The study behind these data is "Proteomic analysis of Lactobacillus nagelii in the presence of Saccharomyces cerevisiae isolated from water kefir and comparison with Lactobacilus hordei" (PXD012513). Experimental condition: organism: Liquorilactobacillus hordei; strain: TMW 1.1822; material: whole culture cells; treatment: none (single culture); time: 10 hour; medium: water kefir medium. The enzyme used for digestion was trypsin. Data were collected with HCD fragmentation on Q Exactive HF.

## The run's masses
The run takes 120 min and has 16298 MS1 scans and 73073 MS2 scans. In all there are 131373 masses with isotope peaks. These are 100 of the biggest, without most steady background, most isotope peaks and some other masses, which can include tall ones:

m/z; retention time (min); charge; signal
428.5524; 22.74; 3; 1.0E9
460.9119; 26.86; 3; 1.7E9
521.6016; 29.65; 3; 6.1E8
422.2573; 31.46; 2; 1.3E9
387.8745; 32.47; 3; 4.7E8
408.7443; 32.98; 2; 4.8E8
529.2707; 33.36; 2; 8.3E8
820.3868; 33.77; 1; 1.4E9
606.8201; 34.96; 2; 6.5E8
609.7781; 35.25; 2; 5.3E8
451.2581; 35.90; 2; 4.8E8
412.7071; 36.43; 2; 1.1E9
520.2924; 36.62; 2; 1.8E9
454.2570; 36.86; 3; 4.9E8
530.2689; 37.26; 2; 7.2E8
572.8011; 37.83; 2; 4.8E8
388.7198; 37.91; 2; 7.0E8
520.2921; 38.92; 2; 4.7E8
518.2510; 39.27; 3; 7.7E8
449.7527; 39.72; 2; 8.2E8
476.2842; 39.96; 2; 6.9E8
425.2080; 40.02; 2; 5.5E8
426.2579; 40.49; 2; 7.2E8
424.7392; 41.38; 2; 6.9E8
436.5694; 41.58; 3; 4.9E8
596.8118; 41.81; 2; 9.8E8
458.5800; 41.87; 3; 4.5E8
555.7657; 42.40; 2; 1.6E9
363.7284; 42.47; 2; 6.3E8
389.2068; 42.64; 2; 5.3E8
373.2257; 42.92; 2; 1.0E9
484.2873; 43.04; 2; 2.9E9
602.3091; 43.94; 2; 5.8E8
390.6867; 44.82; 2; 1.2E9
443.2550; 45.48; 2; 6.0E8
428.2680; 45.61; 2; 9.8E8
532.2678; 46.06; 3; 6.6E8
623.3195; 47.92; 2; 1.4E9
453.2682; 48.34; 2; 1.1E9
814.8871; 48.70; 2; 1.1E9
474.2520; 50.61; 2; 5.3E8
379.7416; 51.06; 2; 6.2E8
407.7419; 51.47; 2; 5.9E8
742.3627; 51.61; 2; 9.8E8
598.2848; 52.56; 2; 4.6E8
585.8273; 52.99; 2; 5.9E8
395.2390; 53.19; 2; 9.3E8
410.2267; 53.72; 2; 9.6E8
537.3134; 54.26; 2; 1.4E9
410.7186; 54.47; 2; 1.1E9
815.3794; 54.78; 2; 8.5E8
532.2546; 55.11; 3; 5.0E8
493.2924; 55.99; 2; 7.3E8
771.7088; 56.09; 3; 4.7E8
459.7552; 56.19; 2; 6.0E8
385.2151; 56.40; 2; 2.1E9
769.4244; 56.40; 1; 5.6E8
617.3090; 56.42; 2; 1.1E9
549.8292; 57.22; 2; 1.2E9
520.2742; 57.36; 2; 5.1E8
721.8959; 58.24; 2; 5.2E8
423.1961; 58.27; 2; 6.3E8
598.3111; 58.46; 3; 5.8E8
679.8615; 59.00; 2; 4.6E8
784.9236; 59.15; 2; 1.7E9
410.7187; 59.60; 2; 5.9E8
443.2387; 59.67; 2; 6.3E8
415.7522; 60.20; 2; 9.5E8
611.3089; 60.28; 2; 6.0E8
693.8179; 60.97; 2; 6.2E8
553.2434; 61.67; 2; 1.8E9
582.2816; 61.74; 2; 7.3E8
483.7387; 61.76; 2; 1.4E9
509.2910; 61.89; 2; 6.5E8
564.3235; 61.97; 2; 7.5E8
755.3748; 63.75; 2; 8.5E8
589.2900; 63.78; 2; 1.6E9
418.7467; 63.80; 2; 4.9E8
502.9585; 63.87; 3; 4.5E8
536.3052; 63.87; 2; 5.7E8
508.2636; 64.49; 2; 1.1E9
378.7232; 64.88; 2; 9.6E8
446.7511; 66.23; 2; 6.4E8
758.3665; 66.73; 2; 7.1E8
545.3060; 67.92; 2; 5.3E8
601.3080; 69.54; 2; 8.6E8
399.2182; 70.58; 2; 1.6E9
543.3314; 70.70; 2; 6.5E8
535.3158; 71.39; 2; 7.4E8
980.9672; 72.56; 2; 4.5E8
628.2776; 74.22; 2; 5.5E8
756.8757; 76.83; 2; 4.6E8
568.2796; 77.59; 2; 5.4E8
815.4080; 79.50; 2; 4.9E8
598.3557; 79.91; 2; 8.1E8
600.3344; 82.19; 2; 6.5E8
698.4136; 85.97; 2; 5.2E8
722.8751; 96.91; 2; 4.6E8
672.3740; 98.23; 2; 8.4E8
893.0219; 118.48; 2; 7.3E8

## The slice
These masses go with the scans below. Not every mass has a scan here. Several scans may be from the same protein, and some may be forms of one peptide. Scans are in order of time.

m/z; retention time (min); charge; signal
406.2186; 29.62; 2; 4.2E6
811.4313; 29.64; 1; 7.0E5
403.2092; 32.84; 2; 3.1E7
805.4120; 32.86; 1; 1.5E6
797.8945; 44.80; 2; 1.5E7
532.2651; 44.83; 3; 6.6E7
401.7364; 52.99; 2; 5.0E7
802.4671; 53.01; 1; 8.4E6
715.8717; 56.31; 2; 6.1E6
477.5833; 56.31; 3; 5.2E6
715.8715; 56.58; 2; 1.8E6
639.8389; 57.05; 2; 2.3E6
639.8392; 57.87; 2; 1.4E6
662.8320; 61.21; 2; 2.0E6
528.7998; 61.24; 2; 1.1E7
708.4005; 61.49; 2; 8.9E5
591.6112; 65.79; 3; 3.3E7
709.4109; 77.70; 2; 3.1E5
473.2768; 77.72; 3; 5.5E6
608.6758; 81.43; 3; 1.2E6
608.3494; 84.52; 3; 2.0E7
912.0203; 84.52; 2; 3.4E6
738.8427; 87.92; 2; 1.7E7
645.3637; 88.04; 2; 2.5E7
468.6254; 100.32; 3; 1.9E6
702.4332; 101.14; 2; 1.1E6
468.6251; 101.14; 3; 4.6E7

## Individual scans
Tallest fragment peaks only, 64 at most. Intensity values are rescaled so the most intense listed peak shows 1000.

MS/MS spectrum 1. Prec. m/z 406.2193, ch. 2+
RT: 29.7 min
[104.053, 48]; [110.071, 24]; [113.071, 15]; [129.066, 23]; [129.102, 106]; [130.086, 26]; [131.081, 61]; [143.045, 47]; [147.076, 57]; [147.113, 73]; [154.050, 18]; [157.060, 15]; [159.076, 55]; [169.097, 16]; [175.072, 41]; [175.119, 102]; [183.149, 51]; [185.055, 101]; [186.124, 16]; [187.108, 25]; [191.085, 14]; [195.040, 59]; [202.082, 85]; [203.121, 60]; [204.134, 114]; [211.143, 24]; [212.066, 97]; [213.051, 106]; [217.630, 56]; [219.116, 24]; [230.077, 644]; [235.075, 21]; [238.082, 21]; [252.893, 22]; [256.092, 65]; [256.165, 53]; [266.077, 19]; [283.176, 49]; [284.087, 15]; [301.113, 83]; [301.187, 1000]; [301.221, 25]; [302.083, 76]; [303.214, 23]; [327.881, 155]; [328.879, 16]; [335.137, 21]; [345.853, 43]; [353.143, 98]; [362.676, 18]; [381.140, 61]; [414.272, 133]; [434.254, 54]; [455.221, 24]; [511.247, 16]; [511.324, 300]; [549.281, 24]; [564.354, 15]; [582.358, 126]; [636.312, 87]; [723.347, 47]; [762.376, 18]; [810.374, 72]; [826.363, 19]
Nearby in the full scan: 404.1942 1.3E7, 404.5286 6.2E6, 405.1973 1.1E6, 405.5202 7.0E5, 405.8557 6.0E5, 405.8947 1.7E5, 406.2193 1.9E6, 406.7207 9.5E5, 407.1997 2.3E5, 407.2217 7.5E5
Fragment matches:
- y1 +K, 147.113
- y2 +G, 204.134
- y3 +P, 301.187
- y4 +L, 414.272
- y5 +P, 511.324
- y5++, 256.165
- y6 +A, 582.358
- b2 +DN, 230.077
- b3 +A, 301.113
- b5 +PL, 511.247
- y1-H2O, 129.102
- y1-NH3, 130.086
- y2-H2O, 186.124
- y2-NH3, 187.108
- y3-H2O, 283.176
- b2-H2O, 212.066
- b2-NH3, 213.051
- b3-NH3, 284.087
- b4-NH3, 381.140
- a2, 202.082
- AP internal, 169.097
- PL-CO internal, 183.149
- PL internal, 211.143
Top hit: DNAPLPGK
Reliability: 99%
Source protein: Pyruvate oxidase (BSQ49_00895, A0A3Q8CAW1, Liquorilactobacillus hordei)

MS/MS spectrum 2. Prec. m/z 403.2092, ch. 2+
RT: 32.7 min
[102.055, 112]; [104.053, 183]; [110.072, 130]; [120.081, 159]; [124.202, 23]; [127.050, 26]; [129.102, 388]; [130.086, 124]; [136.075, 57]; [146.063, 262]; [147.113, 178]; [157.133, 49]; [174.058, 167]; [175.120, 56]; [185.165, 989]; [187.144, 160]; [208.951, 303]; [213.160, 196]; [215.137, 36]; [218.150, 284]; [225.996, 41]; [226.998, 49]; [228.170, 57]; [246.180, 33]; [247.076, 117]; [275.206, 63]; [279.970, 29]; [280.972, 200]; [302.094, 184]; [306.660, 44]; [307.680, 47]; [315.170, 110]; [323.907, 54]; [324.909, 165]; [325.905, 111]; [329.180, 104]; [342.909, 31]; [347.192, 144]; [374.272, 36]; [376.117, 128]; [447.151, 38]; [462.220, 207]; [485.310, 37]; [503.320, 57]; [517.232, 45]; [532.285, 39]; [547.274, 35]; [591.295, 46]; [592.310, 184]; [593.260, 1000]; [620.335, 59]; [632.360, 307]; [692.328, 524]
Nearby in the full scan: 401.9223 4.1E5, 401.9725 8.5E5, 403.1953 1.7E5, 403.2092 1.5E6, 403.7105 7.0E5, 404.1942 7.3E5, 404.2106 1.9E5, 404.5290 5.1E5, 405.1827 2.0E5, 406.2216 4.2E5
Fragment matches:
- y1 +K, 147.113
- y2 +A, 218.150
- y3 +E, 347.192
- y4 +D, 462.220
- y5 +M, 593.260
- y6 +V, 692.328
- b2 +IV, 213.160
- y1-H2O, 129.102
- y1-NH3, 130.086
- y3-H2O, 329.180
- a2, 185.165
- MD internal, 247.076
- MDE internal, 376.117
- MDEA internal, 447.151
- Imm-E, 102.055
- Imm-M, 104.053
Top hit: IVMDEAK
Reliability: 99%
Source protein: Pyruvate oxidase (BSQ49_00895, A0A3Q8CAW1, Liquorilactobacillus hordei)

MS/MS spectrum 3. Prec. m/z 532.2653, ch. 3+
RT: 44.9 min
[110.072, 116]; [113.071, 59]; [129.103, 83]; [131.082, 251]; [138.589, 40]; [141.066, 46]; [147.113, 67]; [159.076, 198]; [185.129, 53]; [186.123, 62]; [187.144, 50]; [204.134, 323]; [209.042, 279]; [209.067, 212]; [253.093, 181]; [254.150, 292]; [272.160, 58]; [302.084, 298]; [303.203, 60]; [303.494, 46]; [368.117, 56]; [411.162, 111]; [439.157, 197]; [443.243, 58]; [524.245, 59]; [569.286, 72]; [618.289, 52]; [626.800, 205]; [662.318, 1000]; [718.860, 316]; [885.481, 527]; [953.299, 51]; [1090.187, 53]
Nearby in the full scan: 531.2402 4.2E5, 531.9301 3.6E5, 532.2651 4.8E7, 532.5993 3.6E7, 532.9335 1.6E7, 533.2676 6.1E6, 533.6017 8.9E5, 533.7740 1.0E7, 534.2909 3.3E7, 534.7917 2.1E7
Fragment matches:
- y1 +K, 147.113
- y2 +G, 204.134
- y3 +V, 303.203
- y9, 885.481
- y9++, 443.243
- y11++ +DH, 569.286
- y12++ +D, 626.800
- y13++ +A, 662.318
- y14++ +I, 718.860
- b2 +GT, 159.076
- b3 +I, 272.160
- y1-H2O, 129.103
- y2-H2O, 186.123
- y12-NH3++, 618.289
- b2-H2O, 141.066
- b3-H2O, 254.150
- a2, 131.082
- IA internal, 185.129
- DH internal, 253.093
- DDH internal, 368.117
- ADDH internal, 439.157
- Imm-H, 110.072
Top hit: GTIADDHPNSLGNVGK
Reliability: 99%
Source protein: Pyruvate oxidase (BSQ49_00895, A0A3Q8CAW1, Liquorilactobacillus hordei)

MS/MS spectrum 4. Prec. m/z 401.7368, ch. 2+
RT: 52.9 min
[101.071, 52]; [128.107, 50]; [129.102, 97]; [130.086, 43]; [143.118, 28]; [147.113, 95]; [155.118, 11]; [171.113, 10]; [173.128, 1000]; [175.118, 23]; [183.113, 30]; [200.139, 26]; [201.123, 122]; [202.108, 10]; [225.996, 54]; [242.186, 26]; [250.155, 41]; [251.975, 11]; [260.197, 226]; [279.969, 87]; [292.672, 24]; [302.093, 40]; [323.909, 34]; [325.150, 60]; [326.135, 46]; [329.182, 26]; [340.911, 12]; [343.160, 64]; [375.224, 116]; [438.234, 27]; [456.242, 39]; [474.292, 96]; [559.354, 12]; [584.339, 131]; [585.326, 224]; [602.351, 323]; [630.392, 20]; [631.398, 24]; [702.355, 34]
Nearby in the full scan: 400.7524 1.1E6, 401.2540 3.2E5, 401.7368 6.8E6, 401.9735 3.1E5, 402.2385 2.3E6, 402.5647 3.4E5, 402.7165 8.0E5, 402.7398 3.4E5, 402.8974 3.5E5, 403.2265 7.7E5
Fragment matches:
- y1 +K, 147.113
- y2 +L, 260.197
- y3 +D, 375.224
- y4 +V, 474.292
- y5 +Q, 602.351
- b2 +SI, 201.123
- b3 +Q, 329.182
- y1-H2O, 129.102
- y1-NH3, 130.086
- y2-H2O, 242.186
- y5-H2O, 584.339
- y5-NH3, 585.326
- y5-H2O++, 292.672
- b2-H2O, 183.113
- a2, 173.128
- QVD internal, 343.160
- IQVD internal, 456.242
- Imm-Q, 101.071
Top hit: SIQVDLK
Reliability: 99%
Source protein: Pyruvate oxidase (BSQ49_00895, A0A3Q8CAW1, Liquorilactobacillus hordei)

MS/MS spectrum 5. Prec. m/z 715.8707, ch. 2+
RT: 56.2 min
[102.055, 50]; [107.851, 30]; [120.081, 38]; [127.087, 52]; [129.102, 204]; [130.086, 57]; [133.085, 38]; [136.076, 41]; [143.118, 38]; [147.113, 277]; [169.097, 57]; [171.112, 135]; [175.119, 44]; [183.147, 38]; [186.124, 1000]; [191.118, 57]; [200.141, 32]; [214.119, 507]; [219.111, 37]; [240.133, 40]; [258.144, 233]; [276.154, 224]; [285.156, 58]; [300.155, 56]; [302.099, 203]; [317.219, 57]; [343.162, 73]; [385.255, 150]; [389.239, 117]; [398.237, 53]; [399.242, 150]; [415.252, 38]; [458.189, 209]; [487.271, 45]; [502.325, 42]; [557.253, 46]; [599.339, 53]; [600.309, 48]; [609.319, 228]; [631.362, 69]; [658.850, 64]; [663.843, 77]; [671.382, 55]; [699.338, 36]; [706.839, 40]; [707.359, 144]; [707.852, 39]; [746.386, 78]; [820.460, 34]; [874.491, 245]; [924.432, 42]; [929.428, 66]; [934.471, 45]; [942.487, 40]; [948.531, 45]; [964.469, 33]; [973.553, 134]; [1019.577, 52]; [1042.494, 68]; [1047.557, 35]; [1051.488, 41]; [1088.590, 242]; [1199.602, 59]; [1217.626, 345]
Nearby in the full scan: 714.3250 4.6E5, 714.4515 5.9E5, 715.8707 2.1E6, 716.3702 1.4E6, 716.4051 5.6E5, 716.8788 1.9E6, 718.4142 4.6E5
Fragment matches:
- y1 +K, 147.113
- y2 +E, 276.154
- y3 +I, 389.239
- y4 +I, 502.325
- y5 +E, 631.362
- y6 +D, 746.386
- y7 +K, 874.491
- y8 +V, 973.553
- y9 +D, 1088.590
- y10 +E, 1217.626
- y10++, 609.319
- y11++ +V, 658.850
- b2 +NV, 214.119
- b3 +E, 343.162
- b4 +D, 458.189
- b5 +V, 557.253
- b8 +KDE, 929.428
- b9 +I, 1042.494
- y1-H2O, 129.102
- y1-NH3, 130.086
- y2-H2O, 258.144
- y10-H2O, 1199.602
- y10-H2O++, 600.309
- a2, 186.124
- p-NH3++, 707.359
- Imm-E, 102.055
Top hit: NVEDVKDEIIEK
Reliability: 99%
Source protein: DNA methyltransferase (BSQ49_04760, A0A3S6QNV7, Liquorilactobacillus hordei)
Further peaks fit a co-eluting peptide: AVEIAQQAHVPLR [z=2] - b2 171.112, y1 175.119, b3 300.155, y3 385.255, y8 948.531, y9 1019.577, b10 1047.557

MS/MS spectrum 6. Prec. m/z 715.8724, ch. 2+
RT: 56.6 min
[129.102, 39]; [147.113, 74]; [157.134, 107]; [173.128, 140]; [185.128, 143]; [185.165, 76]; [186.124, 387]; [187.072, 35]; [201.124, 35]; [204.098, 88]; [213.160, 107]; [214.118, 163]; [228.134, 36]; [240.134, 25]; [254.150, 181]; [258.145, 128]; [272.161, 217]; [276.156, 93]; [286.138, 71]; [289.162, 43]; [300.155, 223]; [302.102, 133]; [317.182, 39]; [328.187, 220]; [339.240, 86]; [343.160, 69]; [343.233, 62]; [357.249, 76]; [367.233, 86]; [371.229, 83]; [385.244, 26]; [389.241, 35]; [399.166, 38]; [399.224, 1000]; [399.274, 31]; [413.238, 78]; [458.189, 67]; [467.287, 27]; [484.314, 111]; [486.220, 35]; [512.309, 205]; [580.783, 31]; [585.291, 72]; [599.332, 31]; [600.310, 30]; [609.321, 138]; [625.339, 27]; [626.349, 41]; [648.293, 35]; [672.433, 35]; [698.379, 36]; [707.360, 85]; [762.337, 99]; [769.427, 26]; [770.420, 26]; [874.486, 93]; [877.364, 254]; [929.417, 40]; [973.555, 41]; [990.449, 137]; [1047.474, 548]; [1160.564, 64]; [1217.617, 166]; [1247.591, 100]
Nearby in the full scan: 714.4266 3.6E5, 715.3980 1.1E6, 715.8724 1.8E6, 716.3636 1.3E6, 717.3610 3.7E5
Same precursor as scan 5 and at about the same time. Shared peaks include scan 5's b8, y1, y2, y3, y7, y8, y10 and y10++.
Fragment matches:
- y1 +K, 147.113
- y2 +E, 276.156
- y3 +I, 389.241
- y7, 874.486
- y8 +V, 973.555
- y10 +ED, 1217.617
- y10++, 609.321
- b2 +NV, 214.118
- b3 +E, 343.160
- b4 +D, 458.189
- b8, 929.417
- y1-H2O, 129.102
- y2-H2O, 258.145
- y3-H2O, 371.229
- y4-H2O, 484.314
- y10-H2O++, 600.310
- a2, 186.124
- p-NH3++, 707.360
Top hit: NVEDVKDEIIEK
Reliability: 99%
Source protein: DNA methyltransferase (BSQ49_04760, A0A3S6QNV7, Liquorilactobacillus hordei)

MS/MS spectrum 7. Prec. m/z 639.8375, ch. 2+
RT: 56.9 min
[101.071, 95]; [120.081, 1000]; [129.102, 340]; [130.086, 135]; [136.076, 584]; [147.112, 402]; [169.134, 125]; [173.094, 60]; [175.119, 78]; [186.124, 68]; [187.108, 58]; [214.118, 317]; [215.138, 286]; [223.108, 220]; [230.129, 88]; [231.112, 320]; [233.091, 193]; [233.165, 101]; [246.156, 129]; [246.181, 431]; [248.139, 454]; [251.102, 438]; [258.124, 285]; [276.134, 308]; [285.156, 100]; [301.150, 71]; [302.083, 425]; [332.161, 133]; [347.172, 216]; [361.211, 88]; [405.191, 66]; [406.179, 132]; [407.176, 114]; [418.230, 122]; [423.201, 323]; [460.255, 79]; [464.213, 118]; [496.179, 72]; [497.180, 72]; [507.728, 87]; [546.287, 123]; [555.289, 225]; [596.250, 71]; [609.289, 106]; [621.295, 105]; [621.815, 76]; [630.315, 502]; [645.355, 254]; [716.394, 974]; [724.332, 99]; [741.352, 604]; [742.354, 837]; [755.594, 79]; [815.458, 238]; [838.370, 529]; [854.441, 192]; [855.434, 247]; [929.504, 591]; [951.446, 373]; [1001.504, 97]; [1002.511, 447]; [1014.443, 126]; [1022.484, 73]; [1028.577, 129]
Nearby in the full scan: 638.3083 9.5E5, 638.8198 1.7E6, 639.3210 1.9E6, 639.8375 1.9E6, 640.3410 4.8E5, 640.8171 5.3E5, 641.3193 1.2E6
Fragment matches:
- y1 +K, 147.112
- y2 +V, 246.181
- y3 +D, 361.211
- y4 +G, 418.230
- y5 +Q, 546.287
- y6 +V, 645.355
- y7 +A, 716.394
- y8 +V, 815.458
- y9 +N, 929.504
- y10 +V, 1028.577
- b2 +YS, 251.102
- b4 +VN, 464.213
- y1-H2O, 129.102
- y1-NH3, 130.086
- b2-H2O, 233.091
- b3-H2O, 332.161
- a2, 223.108
- NVA internal, 285.156
- SVN internal, 301.150
- Imm-Q, 101.071
- Imm-Y, 136.076
Top hit: YSVNVAVQGDVK
Reliability: 99%
Source protein: Pyruvate oxidase (BSQ49_00895, A0A3Q8CAW1, Liquorilactobacillus hordei)
Further peaks fit a co-eluting peptide: QFFIGEGHDVK [z=2] - b2 276.134, b3 423.201, y5 555.289, y7 741.352, y8 854.441, y9 1001.504

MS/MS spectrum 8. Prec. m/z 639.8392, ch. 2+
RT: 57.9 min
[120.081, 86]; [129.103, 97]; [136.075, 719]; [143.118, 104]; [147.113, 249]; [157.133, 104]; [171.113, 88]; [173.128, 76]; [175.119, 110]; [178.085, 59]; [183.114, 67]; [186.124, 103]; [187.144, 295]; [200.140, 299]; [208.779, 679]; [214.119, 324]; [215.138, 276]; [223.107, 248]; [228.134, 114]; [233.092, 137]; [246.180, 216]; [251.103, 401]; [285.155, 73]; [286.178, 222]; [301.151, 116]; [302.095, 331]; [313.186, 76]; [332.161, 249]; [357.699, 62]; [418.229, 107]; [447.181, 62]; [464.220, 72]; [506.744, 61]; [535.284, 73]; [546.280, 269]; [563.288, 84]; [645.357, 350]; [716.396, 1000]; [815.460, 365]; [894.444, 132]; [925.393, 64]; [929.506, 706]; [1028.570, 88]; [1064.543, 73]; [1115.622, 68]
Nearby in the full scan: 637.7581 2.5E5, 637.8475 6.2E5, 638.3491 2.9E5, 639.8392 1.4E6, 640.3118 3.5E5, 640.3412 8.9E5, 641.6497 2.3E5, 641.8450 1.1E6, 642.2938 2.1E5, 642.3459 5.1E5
The same precursor as scan 7. Shared peaks include that scan's y2, y4, y5, y6, y7, y8, y9 and y10.
Fragment matches:
- y1 +K, 147.113
- y2 +V, 246.180
- y4 +GD, 418.229
- y5 +Q, 546.280
- y6 +V, 645.357
- y7 +A, 716.396
- y8 +V, 815.460
- y9 +N, 929.506
- y10 +V, 1028.570
- y11 +S, 1115.622
- b2 +YS, 251.103
- b4 +VN, 464.220
- b5 +V, 563.288
- y1-H2O, 129.103
- b2-H2O, 233.092
- b3-H2O, 332.161
- b4-NH3, 447.181
- a2, 223.107
- a5, 535.284
- VA-CO internal, 143.118
- VA internal, 171.113
- VN-CO internal, 186.124
- VQ-CO internal, 200.140
- VN internal, 214.119
- VQ internal, 228.134
- NVA internal, 285.155
- SVN internal, 301.151
- VNV internal, 313.186
- Imm-Y, 136.075
Top hit: YSVNVAVQGDVK
Reliability: 99%
Source protein: Pyruvate oxidase (BSQ49_00895, A0A3Q8CAW1, Liquorilactobacillus hordei)

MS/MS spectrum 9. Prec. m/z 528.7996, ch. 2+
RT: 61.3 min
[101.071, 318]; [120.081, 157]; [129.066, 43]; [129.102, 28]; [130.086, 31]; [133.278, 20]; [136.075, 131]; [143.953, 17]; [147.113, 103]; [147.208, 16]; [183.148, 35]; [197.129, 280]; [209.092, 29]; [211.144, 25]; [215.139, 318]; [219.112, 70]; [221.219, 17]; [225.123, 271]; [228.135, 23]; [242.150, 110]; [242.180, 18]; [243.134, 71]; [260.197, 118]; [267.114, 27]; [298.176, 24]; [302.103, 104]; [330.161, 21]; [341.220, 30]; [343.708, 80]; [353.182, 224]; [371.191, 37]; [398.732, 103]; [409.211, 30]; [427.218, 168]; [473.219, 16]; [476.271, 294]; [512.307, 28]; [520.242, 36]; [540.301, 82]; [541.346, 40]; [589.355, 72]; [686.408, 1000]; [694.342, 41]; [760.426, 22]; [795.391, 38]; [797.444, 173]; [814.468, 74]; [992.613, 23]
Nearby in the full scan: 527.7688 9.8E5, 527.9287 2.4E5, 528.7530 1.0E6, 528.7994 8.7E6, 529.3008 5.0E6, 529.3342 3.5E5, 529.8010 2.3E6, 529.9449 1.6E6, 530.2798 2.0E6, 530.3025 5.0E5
Fragment matches:
- y1 +K, 147.113
- y2 +I, 260.197
- y4 +SE, 476.271
- y5 +I, 589.355
- y6 +P, 686.408
- y6++, 343.708
- y7 +Q, 814.468
- b2 +EL, 243.134
- b3 +Q, 371.191
- y1-H2O, 129.102
- y1-NH3, 130.086
- y7-NH3, 797.444
- y7-H2O++, 398.732
- b2-H2O, 225.123
- b3-H2O, 353.182
- a2, 215.139
- PI-CO internal, 183.148
- PI internal, 211.144
- LQ internal, 242.150
- PIS internal, 298.176
- PISE internal, 427.218
- PISEI internal, 540.301
- Imm-Q, 101.071
Top hit: ELQPISEIK
Reliability: 99%
Source protein: DNA methyltransferase (BSQ49_04760, A0A3S6QNV7, Liquorilactobacillus hordei)

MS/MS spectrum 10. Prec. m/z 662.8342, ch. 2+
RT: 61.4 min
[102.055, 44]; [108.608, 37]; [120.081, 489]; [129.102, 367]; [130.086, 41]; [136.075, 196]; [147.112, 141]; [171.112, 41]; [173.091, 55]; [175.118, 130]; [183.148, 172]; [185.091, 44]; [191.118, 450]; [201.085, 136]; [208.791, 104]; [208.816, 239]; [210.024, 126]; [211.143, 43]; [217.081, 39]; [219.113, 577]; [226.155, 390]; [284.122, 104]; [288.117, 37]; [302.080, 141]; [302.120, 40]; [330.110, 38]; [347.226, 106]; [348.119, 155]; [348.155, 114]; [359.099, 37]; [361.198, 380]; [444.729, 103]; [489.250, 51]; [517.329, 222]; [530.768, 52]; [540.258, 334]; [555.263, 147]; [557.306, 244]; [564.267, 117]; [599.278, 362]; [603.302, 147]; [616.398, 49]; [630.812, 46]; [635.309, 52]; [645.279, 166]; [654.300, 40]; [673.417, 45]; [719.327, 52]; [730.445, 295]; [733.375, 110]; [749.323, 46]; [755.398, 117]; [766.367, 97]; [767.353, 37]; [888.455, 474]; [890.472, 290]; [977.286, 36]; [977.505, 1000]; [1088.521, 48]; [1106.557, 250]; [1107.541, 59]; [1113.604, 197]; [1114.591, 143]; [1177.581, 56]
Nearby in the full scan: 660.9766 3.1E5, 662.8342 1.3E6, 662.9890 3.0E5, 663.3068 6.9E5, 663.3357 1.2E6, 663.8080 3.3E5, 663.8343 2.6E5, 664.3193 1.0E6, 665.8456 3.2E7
Fragment matches:
- y1 +K, 147.112
- y3 +TV, 347.226
- y5 +GL, 517.329
- y6 +V, 616.398
- y7 +G, 673.417
- y8 +G, 730.445
- y9 +C[Carbamidomethyl], 890.472
- y10 +S, 977.505
- y10++, 489.250
- y11 +E, 1106.557
- y12 +A, 1177.581
- b2 +FA, 219.113
- b3 +E, 348.155
- y1-H2O, 129.102
- y1-NH3, 130.086
- y11-H2O, 1088.521
- a2, 191.118
- GL internal, 171.112
- AE-CO internal, 173.091
- AE internal, 201.085
- ES internal, 217.081
- AES internal, 288.117
- Imm-E, 102.055
- Imm-F, 120.081
Top hit: FAESC[Carbamidomethyl]GGVGLTVK
Reliability: 99%
Source protein: Pyruvate oxidase (BSQ49_00895, A0A3Q8CAW1, Liquorilactobacillus hordei)

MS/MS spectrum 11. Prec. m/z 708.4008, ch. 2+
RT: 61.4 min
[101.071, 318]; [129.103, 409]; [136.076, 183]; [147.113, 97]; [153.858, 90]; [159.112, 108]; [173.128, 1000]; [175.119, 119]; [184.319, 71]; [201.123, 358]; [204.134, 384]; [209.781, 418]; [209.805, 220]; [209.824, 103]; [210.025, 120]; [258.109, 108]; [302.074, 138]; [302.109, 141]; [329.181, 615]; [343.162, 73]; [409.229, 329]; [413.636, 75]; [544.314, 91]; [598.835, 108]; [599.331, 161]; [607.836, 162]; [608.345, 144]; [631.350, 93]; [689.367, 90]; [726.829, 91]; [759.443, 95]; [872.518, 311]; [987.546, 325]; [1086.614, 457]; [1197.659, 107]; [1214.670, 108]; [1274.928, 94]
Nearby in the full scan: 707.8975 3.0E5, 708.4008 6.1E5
Fragment matches:
- y1 +K, 147.113
- y2 +G, 204.134
- y8, 872.518
- y9 +D, 987.546
- y10 +V, 1086.614
- y11 +Q, 1214.670
- y11++, 607.836
- b2 +SI, 201.123
- b3 +Q, 329.181
- y1-H2O, 129.103
- y11-H2O++, 598.835
- y11-NH3++, 599.331
- a2, 173.128
- QVD internal, 343.162
- Imm-Q, 101.071
Top hit: SIQVDLKAENLGK at M+1
Reliability: 99%
Source protein: Pyruvate oxidase (BSQ49_00895, A0A3Q8CAW1, Liquorilactobacillus hordei)

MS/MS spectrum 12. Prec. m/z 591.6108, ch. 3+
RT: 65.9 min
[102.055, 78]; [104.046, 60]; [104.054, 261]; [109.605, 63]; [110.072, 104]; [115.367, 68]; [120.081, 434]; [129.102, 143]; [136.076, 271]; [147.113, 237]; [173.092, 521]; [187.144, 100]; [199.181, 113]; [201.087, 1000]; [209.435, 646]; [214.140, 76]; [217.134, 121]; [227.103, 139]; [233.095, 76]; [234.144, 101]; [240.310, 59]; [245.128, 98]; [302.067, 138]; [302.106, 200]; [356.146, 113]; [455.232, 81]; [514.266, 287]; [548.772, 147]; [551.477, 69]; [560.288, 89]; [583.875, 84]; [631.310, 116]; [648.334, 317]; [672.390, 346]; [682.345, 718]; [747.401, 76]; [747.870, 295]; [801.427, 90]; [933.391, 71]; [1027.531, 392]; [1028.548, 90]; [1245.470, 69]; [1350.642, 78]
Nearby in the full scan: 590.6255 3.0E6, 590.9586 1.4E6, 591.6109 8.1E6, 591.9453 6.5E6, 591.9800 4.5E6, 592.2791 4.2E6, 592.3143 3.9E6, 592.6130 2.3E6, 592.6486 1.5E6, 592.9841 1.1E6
Fragment matches: -
Top hit: unassigned

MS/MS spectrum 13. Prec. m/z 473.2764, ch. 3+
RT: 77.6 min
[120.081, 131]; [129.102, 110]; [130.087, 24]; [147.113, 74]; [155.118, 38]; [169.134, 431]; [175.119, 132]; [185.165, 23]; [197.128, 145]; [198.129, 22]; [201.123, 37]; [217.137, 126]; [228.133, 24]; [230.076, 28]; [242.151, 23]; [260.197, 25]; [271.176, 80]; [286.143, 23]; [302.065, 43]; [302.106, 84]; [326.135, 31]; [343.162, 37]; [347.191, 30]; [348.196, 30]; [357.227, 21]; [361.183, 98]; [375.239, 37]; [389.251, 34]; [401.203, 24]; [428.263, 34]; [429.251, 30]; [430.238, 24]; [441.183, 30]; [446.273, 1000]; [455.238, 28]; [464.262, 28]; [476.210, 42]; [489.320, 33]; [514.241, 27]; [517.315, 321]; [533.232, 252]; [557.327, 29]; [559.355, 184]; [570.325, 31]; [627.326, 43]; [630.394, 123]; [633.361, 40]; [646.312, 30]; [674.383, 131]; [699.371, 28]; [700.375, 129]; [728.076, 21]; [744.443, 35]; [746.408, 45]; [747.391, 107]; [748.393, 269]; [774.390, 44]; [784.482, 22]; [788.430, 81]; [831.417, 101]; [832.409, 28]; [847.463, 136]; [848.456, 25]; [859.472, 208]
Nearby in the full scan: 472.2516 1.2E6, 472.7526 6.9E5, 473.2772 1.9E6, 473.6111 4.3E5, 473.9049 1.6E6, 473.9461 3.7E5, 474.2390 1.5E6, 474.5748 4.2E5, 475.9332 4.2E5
Fragment matches:
- y1 +R, 175.119
- y3 +TI, 389.251
- y5 +LG, 559.355
- y6 +D, 674.383
- y7 +N, 788.430
- b3 +KFV, 375.239
- b4 +A, 446.273
- b5 +A, 517.315
- b6 +L, 630.394
- b7 +N, 744.443
- b8 +D, 859.472
- b8++, 430.238
- y2-NH3, 271.176
- b3-H2O, 357.227
- b4-H2O, 428.263
- b4-NH3, 429.251
- a5, 489.320
- LN internal, 228.133
- ND internal, 230.076
- VAA internal, 242.151
- LND internal, 343.162
- Imm-F, 120.081
Top hit: KFVAALNDLGTIR
Reliability: 99%
Source protein: Pyruvate oxidase (BSQ49_00895, A0A3Q8CAW1, Liquorilactobacillus hordei)

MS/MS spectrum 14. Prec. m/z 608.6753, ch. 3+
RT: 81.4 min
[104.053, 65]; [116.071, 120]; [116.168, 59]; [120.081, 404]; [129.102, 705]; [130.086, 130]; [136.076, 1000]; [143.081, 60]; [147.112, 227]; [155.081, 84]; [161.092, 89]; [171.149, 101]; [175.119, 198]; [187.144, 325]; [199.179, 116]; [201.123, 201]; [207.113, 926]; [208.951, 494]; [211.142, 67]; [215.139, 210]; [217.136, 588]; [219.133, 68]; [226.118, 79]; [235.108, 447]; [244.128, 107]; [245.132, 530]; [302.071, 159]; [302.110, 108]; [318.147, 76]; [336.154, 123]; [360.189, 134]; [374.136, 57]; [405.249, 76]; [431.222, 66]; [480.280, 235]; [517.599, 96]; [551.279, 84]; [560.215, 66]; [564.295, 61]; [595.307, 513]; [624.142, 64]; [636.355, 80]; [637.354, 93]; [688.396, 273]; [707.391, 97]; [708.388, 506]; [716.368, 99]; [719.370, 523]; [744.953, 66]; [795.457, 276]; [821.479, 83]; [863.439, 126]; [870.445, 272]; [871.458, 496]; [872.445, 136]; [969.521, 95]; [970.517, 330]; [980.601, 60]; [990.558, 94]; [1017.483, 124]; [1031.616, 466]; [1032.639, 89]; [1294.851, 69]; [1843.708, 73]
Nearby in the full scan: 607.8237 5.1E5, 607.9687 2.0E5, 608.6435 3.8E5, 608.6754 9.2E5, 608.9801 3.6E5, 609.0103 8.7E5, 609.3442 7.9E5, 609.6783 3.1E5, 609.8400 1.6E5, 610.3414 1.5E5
Fragment matches:
- y1 +K, 147.112
- y4 +AYV, 480.280
- y5 +N[Deamidated], 595.307
- y6 +I, 708.388
- y7 +L, 821.479
- y9 +PI, 1031.616
- y12++ +TDK, 688.396
- y14++ +TI, 795.457
- b2 +AY, 235.108
- b3 +T, 336.154
- y1-H2O, 129.102
- y1-NH3, 130.086
- b3-H2O, 318.147
- b4-H2O, 431.222
- b8-H2O, 872.445
- a2, 207.113
- Imm-Y, 136.076
Top hit: AYTITDKPILIN[Deamidated]AYVK
Reliability: 99%
Source protein: Pyruvate oxidase (BSQ49_00895, A0A3Q8CAW1, Liquorilactobacillus hordei)

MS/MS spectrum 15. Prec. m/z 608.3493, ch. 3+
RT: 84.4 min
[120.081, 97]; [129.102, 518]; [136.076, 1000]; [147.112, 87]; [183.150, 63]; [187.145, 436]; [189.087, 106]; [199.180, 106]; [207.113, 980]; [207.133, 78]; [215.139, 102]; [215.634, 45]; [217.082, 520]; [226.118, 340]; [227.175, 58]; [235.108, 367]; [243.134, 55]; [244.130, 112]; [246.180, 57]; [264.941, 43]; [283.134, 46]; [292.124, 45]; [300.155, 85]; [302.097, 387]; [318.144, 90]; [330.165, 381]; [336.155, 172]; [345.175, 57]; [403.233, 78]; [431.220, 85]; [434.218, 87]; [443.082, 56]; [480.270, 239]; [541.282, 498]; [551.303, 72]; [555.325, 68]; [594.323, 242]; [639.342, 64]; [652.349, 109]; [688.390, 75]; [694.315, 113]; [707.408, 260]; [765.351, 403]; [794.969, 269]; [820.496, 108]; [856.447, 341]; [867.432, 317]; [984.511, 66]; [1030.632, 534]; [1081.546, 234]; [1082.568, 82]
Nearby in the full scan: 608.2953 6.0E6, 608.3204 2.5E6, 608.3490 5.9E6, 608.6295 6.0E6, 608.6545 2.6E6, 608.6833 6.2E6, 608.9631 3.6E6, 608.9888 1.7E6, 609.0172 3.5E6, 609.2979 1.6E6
Against scan 14, the neutral mass is about 0.98 Da lighter. Recurring here: that scan's b2, b3 and y1. Moved by the same mass, divided by the ion's charge: scan 14's y5 to 594.323, y6 to 707.408, y7 to 820.496, y9 to 1030.632, y14++ to 794.969.
Fragment matches:
- y1 +K, 147.112
- y2 +V, 246.180
- y5 +NAY, 594.323
- y6 +I, 707.408
- y7 +L, 820.496
- y9 +PI, 1030.632
- y14++, 794.969
- b2 +AY, 235.108
- b3 +T, 336.155
- y1-H2O, 129.102
- b3-H2O, 318.144
- a2, 207.113
- ITD internal, 330.165
- TDK internal, 345.175
- Imm-Y, 136.076
Top hit: AYTITDKPILINAYVK
Reliability: 99%
Source protein: Pyruvate oxidase (BSQ49_00895, A0A3Q8CAW1, Liquorilactobacillus hordei)

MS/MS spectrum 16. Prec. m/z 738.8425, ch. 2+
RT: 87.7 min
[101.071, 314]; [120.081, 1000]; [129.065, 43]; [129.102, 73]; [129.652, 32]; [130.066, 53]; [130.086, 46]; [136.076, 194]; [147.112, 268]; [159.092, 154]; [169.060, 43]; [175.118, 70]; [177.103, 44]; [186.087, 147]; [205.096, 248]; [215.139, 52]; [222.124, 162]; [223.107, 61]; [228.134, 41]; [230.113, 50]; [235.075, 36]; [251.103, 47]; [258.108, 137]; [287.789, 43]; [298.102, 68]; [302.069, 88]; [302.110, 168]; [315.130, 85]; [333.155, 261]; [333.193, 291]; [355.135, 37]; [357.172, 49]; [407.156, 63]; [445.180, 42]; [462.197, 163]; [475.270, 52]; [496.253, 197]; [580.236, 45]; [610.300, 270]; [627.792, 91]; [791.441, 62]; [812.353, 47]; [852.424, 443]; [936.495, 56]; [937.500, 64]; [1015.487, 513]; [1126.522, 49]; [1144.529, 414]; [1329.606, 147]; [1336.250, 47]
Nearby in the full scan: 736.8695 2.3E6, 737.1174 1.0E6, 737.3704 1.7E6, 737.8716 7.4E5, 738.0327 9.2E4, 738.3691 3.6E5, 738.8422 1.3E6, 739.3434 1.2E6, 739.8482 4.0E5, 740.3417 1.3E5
Fragment matches:
- y1 +K, 147.112
- y2 +W, 333.193
- y3 +Y, 496.253
- y4 +N, 610.300
- y6 +LE, 852.424
- y7 +Y, 1015.487
- y8 +E, 1144.529
- y10 +GQ, 1329.606
- b2 +FG, 205.096
- b3 +Q, 333.155
- b4 +E, 462.197
- y1-H2O, 129.102
- y1-NH3, 130.086
- y8-H2O, 1126.522
- y9-H2O++, 627.792
- a2, 177.103
- GQ internal, 186.087
- QE-CO internal, 230.113
- QE internal, 258.108
- GQE internal, 315.130
- ENY internal, 407.156
- Imm-Q, 101.071
- Imm-F, 120.081
- Imm-Y, 136.076
- Imm-W, 159.092
Top hit: FGQEYLENYWK
Reliability: 99%
Source protein: Pyruvate oxidase (BSQ49_00895, A0A3Q8CAW1, Liquorilactobacillus hordei)

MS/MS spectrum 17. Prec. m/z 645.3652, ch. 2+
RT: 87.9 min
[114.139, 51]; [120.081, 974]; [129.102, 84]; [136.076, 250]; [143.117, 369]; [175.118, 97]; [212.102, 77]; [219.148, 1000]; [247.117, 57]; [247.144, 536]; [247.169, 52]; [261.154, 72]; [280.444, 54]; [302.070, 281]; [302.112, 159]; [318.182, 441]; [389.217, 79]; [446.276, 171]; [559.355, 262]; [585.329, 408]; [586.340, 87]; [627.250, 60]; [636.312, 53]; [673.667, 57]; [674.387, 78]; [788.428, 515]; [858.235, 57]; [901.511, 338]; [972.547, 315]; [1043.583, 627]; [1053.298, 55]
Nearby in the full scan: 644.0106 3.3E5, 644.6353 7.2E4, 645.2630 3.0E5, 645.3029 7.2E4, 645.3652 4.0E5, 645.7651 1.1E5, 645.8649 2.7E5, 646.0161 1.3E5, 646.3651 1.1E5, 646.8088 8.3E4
Relative to scan 13, this peptide measures about 128.09 Da lighter. Shared peaks include that scan's y1, y5, y6 and y7. Shifted by that mass: scan 13's b3 to 247.144 (b2 here), b4 to 318.182 (b3 here), b5 to 389.217 (b4 here).
Fragment matches:
- y1 +R, 175.118
- y4 +GTI, 446.276
- y5 +L, 559.355
- y6 +D, 674.387
- y7 +N, 788.428
- y8 +L, 901.511
- y9 +A, 972.547
- y10 +A, 1043.583
- b2 +FV, 247.144
- b3 +A, 318.182
- b4 +A, 389.217
- a2, 219.148
- Imm-F, 120.081
Top hit: FVAALNDLGTIR
Reliability: 99%
Source protein: Pyruvate oxidase (BSQ49_00895, A0A3Q8CAW1, Liquorilactobacillus hordei)

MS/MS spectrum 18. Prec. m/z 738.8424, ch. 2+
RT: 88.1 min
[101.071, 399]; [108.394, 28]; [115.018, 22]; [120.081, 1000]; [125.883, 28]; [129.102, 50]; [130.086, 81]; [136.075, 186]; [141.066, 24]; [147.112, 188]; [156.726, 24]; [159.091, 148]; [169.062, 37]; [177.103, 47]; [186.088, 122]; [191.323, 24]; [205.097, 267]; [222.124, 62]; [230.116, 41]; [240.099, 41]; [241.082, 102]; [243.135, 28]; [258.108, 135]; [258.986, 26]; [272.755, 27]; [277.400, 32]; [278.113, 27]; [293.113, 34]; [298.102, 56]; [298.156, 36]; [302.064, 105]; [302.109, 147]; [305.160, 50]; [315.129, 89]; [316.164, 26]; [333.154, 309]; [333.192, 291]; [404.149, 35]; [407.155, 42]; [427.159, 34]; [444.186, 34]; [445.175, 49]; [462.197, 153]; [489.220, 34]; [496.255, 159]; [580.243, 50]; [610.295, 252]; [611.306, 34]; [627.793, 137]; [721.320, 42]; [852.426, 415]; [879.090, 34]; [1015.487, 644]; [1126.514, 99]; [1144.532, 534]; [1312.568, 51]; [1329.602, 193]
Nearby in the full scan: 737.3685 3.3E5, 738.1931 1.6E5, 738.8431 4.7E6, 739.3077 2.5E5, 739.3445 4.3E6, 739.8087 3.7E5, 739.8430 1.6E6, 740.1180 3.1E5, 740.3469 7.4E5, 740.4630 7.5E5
Same precursor as scan 16 and at about the same time. The peaks in common include that scan's y1, y2, y3, y4, y6, y7, y8 and y10.
Fragment matches:
- y1 +K, 147.112
- y2 +W, 333.192
- y3 +Y, 496.255
- y4 +N, 610.295
- y6 +LE, 852.426
- y7 +Y, 1015.487
- y8 +E, 1144.532
- y10 +GQ, 1329.602
- b2 +FG, 205.097
- b3 +Q, 333.154
- b4 +E, 462.197
- y1-H2O, 129.102
- y1-NH3, 130.086
- y2-NH3, 316.164
- y8-H2O, 1126.514
- y9-H2O++, 627.793
- b4-H2O, 444.186
- b4-NH3, 445.175
- b6-NH3, 721.320
- b10-H2O, 1312.568
- a2, 177.103
- a3, 305.160
- GQ internal, 186.088
- QE-H2O internal, 240.099
- LE internal, 243.135
- QE internal, 258.108
- NY internal, 278.113
- EY internal, 293.113
- GQE internal, 315.129
- ENY internal, 407.155
- Imm-Q, 101.071
- Imm-F, 120.081
- Imm-Y, 136.075
- Imm-W, 159.091
Top hit: FGQEYLENYWK
Reliability: 99%
Source protein: Pyruvate oxidase (BSQ49_00895, A0A3Q8CAW1, Liquorilactobacillus hordei)

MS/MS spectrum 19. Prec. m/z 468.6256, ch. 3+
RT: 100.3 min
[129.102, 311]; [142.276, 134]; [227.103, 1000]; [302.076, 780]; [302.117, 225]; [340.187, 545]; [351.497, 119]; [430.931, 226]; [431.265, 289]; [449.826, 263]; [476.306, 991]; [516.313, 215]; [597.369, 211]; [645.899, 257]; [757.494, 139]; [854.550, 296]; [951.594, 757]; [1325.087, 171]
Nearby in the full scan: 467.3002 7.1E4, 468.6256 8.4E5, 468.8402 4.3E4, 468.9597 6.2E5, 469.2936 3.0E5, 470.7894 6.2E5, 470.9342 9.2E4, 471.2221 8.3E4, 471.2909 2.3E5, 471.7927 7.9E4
Fragment matches:
- y4, 516.313
- y6 +LK, 757.494
- y7 +P, 854.550
- y8 +P, 951.594
- y8++, 476.306
- y10++ +EL, 597.369
- y11++ +P, 645.899
- y11+++, 430.931
- b3 +IPE, 340.187
- PE internal, 227.103
- y11+++ M+1, 431.265
Top hit: IPELPPLKDILR
Reliability: 99%
Source protein: Pyruvate oxidase (BSQ49_00895, A0A3Q8CAW1, Liquorilactobacillus hordei)

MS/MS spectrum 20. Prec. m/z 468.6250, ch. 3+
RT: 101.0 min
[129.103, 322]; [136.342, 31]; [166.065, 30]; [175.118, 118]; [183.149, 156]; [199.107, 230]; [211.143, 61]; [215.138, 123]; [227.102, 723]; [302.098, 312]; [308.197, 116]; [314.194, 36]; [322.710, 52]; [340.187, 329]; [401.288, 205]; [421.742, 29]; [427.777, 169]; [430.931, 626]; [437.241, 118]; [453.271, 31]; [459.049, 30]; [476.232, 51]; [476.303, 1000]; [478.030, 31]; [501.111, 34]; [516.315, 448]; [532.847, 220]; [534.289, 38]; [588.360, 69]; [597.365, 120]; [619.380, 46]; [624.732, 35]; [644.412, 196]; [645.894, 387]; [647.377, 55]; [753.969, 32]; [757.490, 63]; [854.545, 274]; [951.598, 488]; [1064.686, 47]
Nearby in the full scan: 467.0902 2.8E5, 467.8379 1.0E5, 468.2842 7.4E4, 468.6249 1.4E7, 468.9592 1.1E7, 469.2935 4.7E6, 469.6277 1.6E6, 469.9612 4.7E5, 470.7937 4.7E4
The same precursor as scan 19. The peaks in common include scan 19's y4, y6, y7, y8, y8++, y10++, y11++ and y11+++.
Fragment matches:
- y1 +R, 175.118
- y3 +IL, 401.288
- y4 +D, 516.315
- y5 +K, 644.412
- y5++, 322.710
- y6 +L, 757.490
- y7 +P, 854.545
- y7++, 427.777
- y8 +P, 951.598
- y8++, 476.303
- y9 +L, 1064.686
- y9++, 532.847
- y10++ +E, 597.365
- y11++ +P, 645.894
- y11+++, 430.931
- b2 +IP, 211.143
- b3 +E, 340.187
- b4 +L, 453.271
- b6 +PP, 647.377
- y5-NH3++, 314.194
- y10-H2O++, 588.360
- a2, 183.149
- a6, 619.380
- PE-CO internal, 199.107
- PE internal, 227.102
- LPP internal, 308.197
- PELP internal, 437.241
Top hit: IPELPPLKDILR
Reliability: 99%
Source protein: Pyruvate oxidase (BSQ49_00895, A0A3Q8CAW1, Liquorilactobacillus hordei)

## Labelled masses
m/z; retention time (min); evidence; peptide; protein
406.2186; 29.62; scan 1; DNAPLPGK; Pyruvate oxidase (A0A3Q8CAW1)
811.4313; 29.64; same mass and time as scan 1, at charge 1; DNAPLPGK; Pyruvate oxidase (A0A3Q8CAW1)
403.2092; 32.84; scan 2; IVMDEAK; Pyruvate oxidase (A0A3Q8CAW1)
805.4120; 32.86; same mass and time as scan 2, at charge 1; IVMDEAK; Pyruvate oxidase (A0A3Q8CAW1)
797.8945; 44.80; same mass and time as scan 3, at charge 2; GTIADDHPNSLGNVGK; Pyruvate oxidase (A0A3Q8CAW1)
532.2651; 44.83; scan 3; GTIADDHPNSLGNVGK; Pyruvate oxidase (A0A3Q8CAW1)
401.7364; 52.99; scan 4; SIQVDLK; Pyruvate oxidase (A0A3Q8CAW1)
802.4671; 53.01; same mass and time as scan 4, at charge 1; SIQVDLK; Pyruvate oxidase (A0A3Q8CAW1)
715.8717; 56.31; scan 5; NVEDVKDEIIEK; DNA methyltransferase (A0A3S6QNV7)
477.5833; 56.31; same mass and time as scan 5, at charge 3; NVEDVKDEIIEK; DNA methyltransferase (A0A3S6QNV7)
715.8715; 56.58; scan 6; NVEDVKDEIIEK; DNA methyltransferase (A0A3S6QNV7)
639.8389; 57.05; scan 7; YSVNVAVQGDVK; Pyruvate oxidase (A0A3Q8CAW1)
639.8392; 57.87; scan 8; YSVNVAVQGDVK; Pyruvate oxidase (A0A3Q8CAW1)
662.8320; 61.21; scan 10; FAESC[Carbamidomethyl]GGVGLTVK; Pyruvate oxidase (A0A3Q8CAW1)
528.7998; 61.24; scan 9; ELQPISEIK; DNA methyltransferase (A0A3S6QNV7)
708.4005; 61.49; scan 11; SIQVDLKAENLGK at M+1; Pyruvate oxidase (A0A3Q8CAW1)
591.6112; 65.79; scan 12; unassigned; -
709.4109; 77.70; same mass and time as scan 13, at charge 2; KFVAALNDLGTIR; Pyruvate oxidase (A0A3Q8CAW1)
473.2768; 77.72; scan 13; KFVAALNDLGTIR; Pyruvate oxidase (A0A3Q8CAW1)
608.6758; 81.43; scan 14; AYTITDKPILIN[Deamidated]AYVK; Pyruvate oxidase (A0A3Q8CAW1)
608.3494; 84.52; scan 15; AYTITDKPILINAYVK; Pyruvate oxidase (A0A3Q8CAW1)
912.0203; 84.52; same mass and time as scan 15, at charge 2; AYTITDKPILINAYVK; Pyruvate oxidase (A0A3Q8CAW1)
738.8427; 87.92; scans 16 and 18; FGQEYLENYWK; Pyruvate oxidase (A0A3Q8CAW1)
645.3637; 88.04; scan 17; FVAALNDLGTIR; Pyruvate oxidase (A0A3Q8CAW1)
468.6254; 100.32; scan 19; IPELPPLKDILR; Pyruvate oxidase (A0A3Q8CAW1)
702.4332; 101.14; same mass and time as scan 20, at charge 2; IPELPPLKDILR; Pyruvate oxidase (A0A3Q8CAW1)
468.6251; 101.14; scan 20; IPELPPLKDILR; Pyruvate oxidase (A0A3Q8CAW1)

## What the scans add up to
- Scans 1, 2, 3, 4, 7, 8, 10, 11, 13, 14, 15, 16, 17, 18, 19 and 20: 12 peptides of Pyruvate oxidase (BSQ49_00895, A0A3Q8CAW1, Liquorilactobacillus hordei). These scans cover residues 240-255, 292-304, 306-330, 494-506, 518-548 and 553-575 of its 578 residues.
- Scans 5, 6 and 9: 2 peptides of DNA methyltransferase (BSQ49_04760, A0A3S6QNV7, Liquorilactobacillus hordei). These scans cover residues 5-16 and 70-78 of its 106 residues.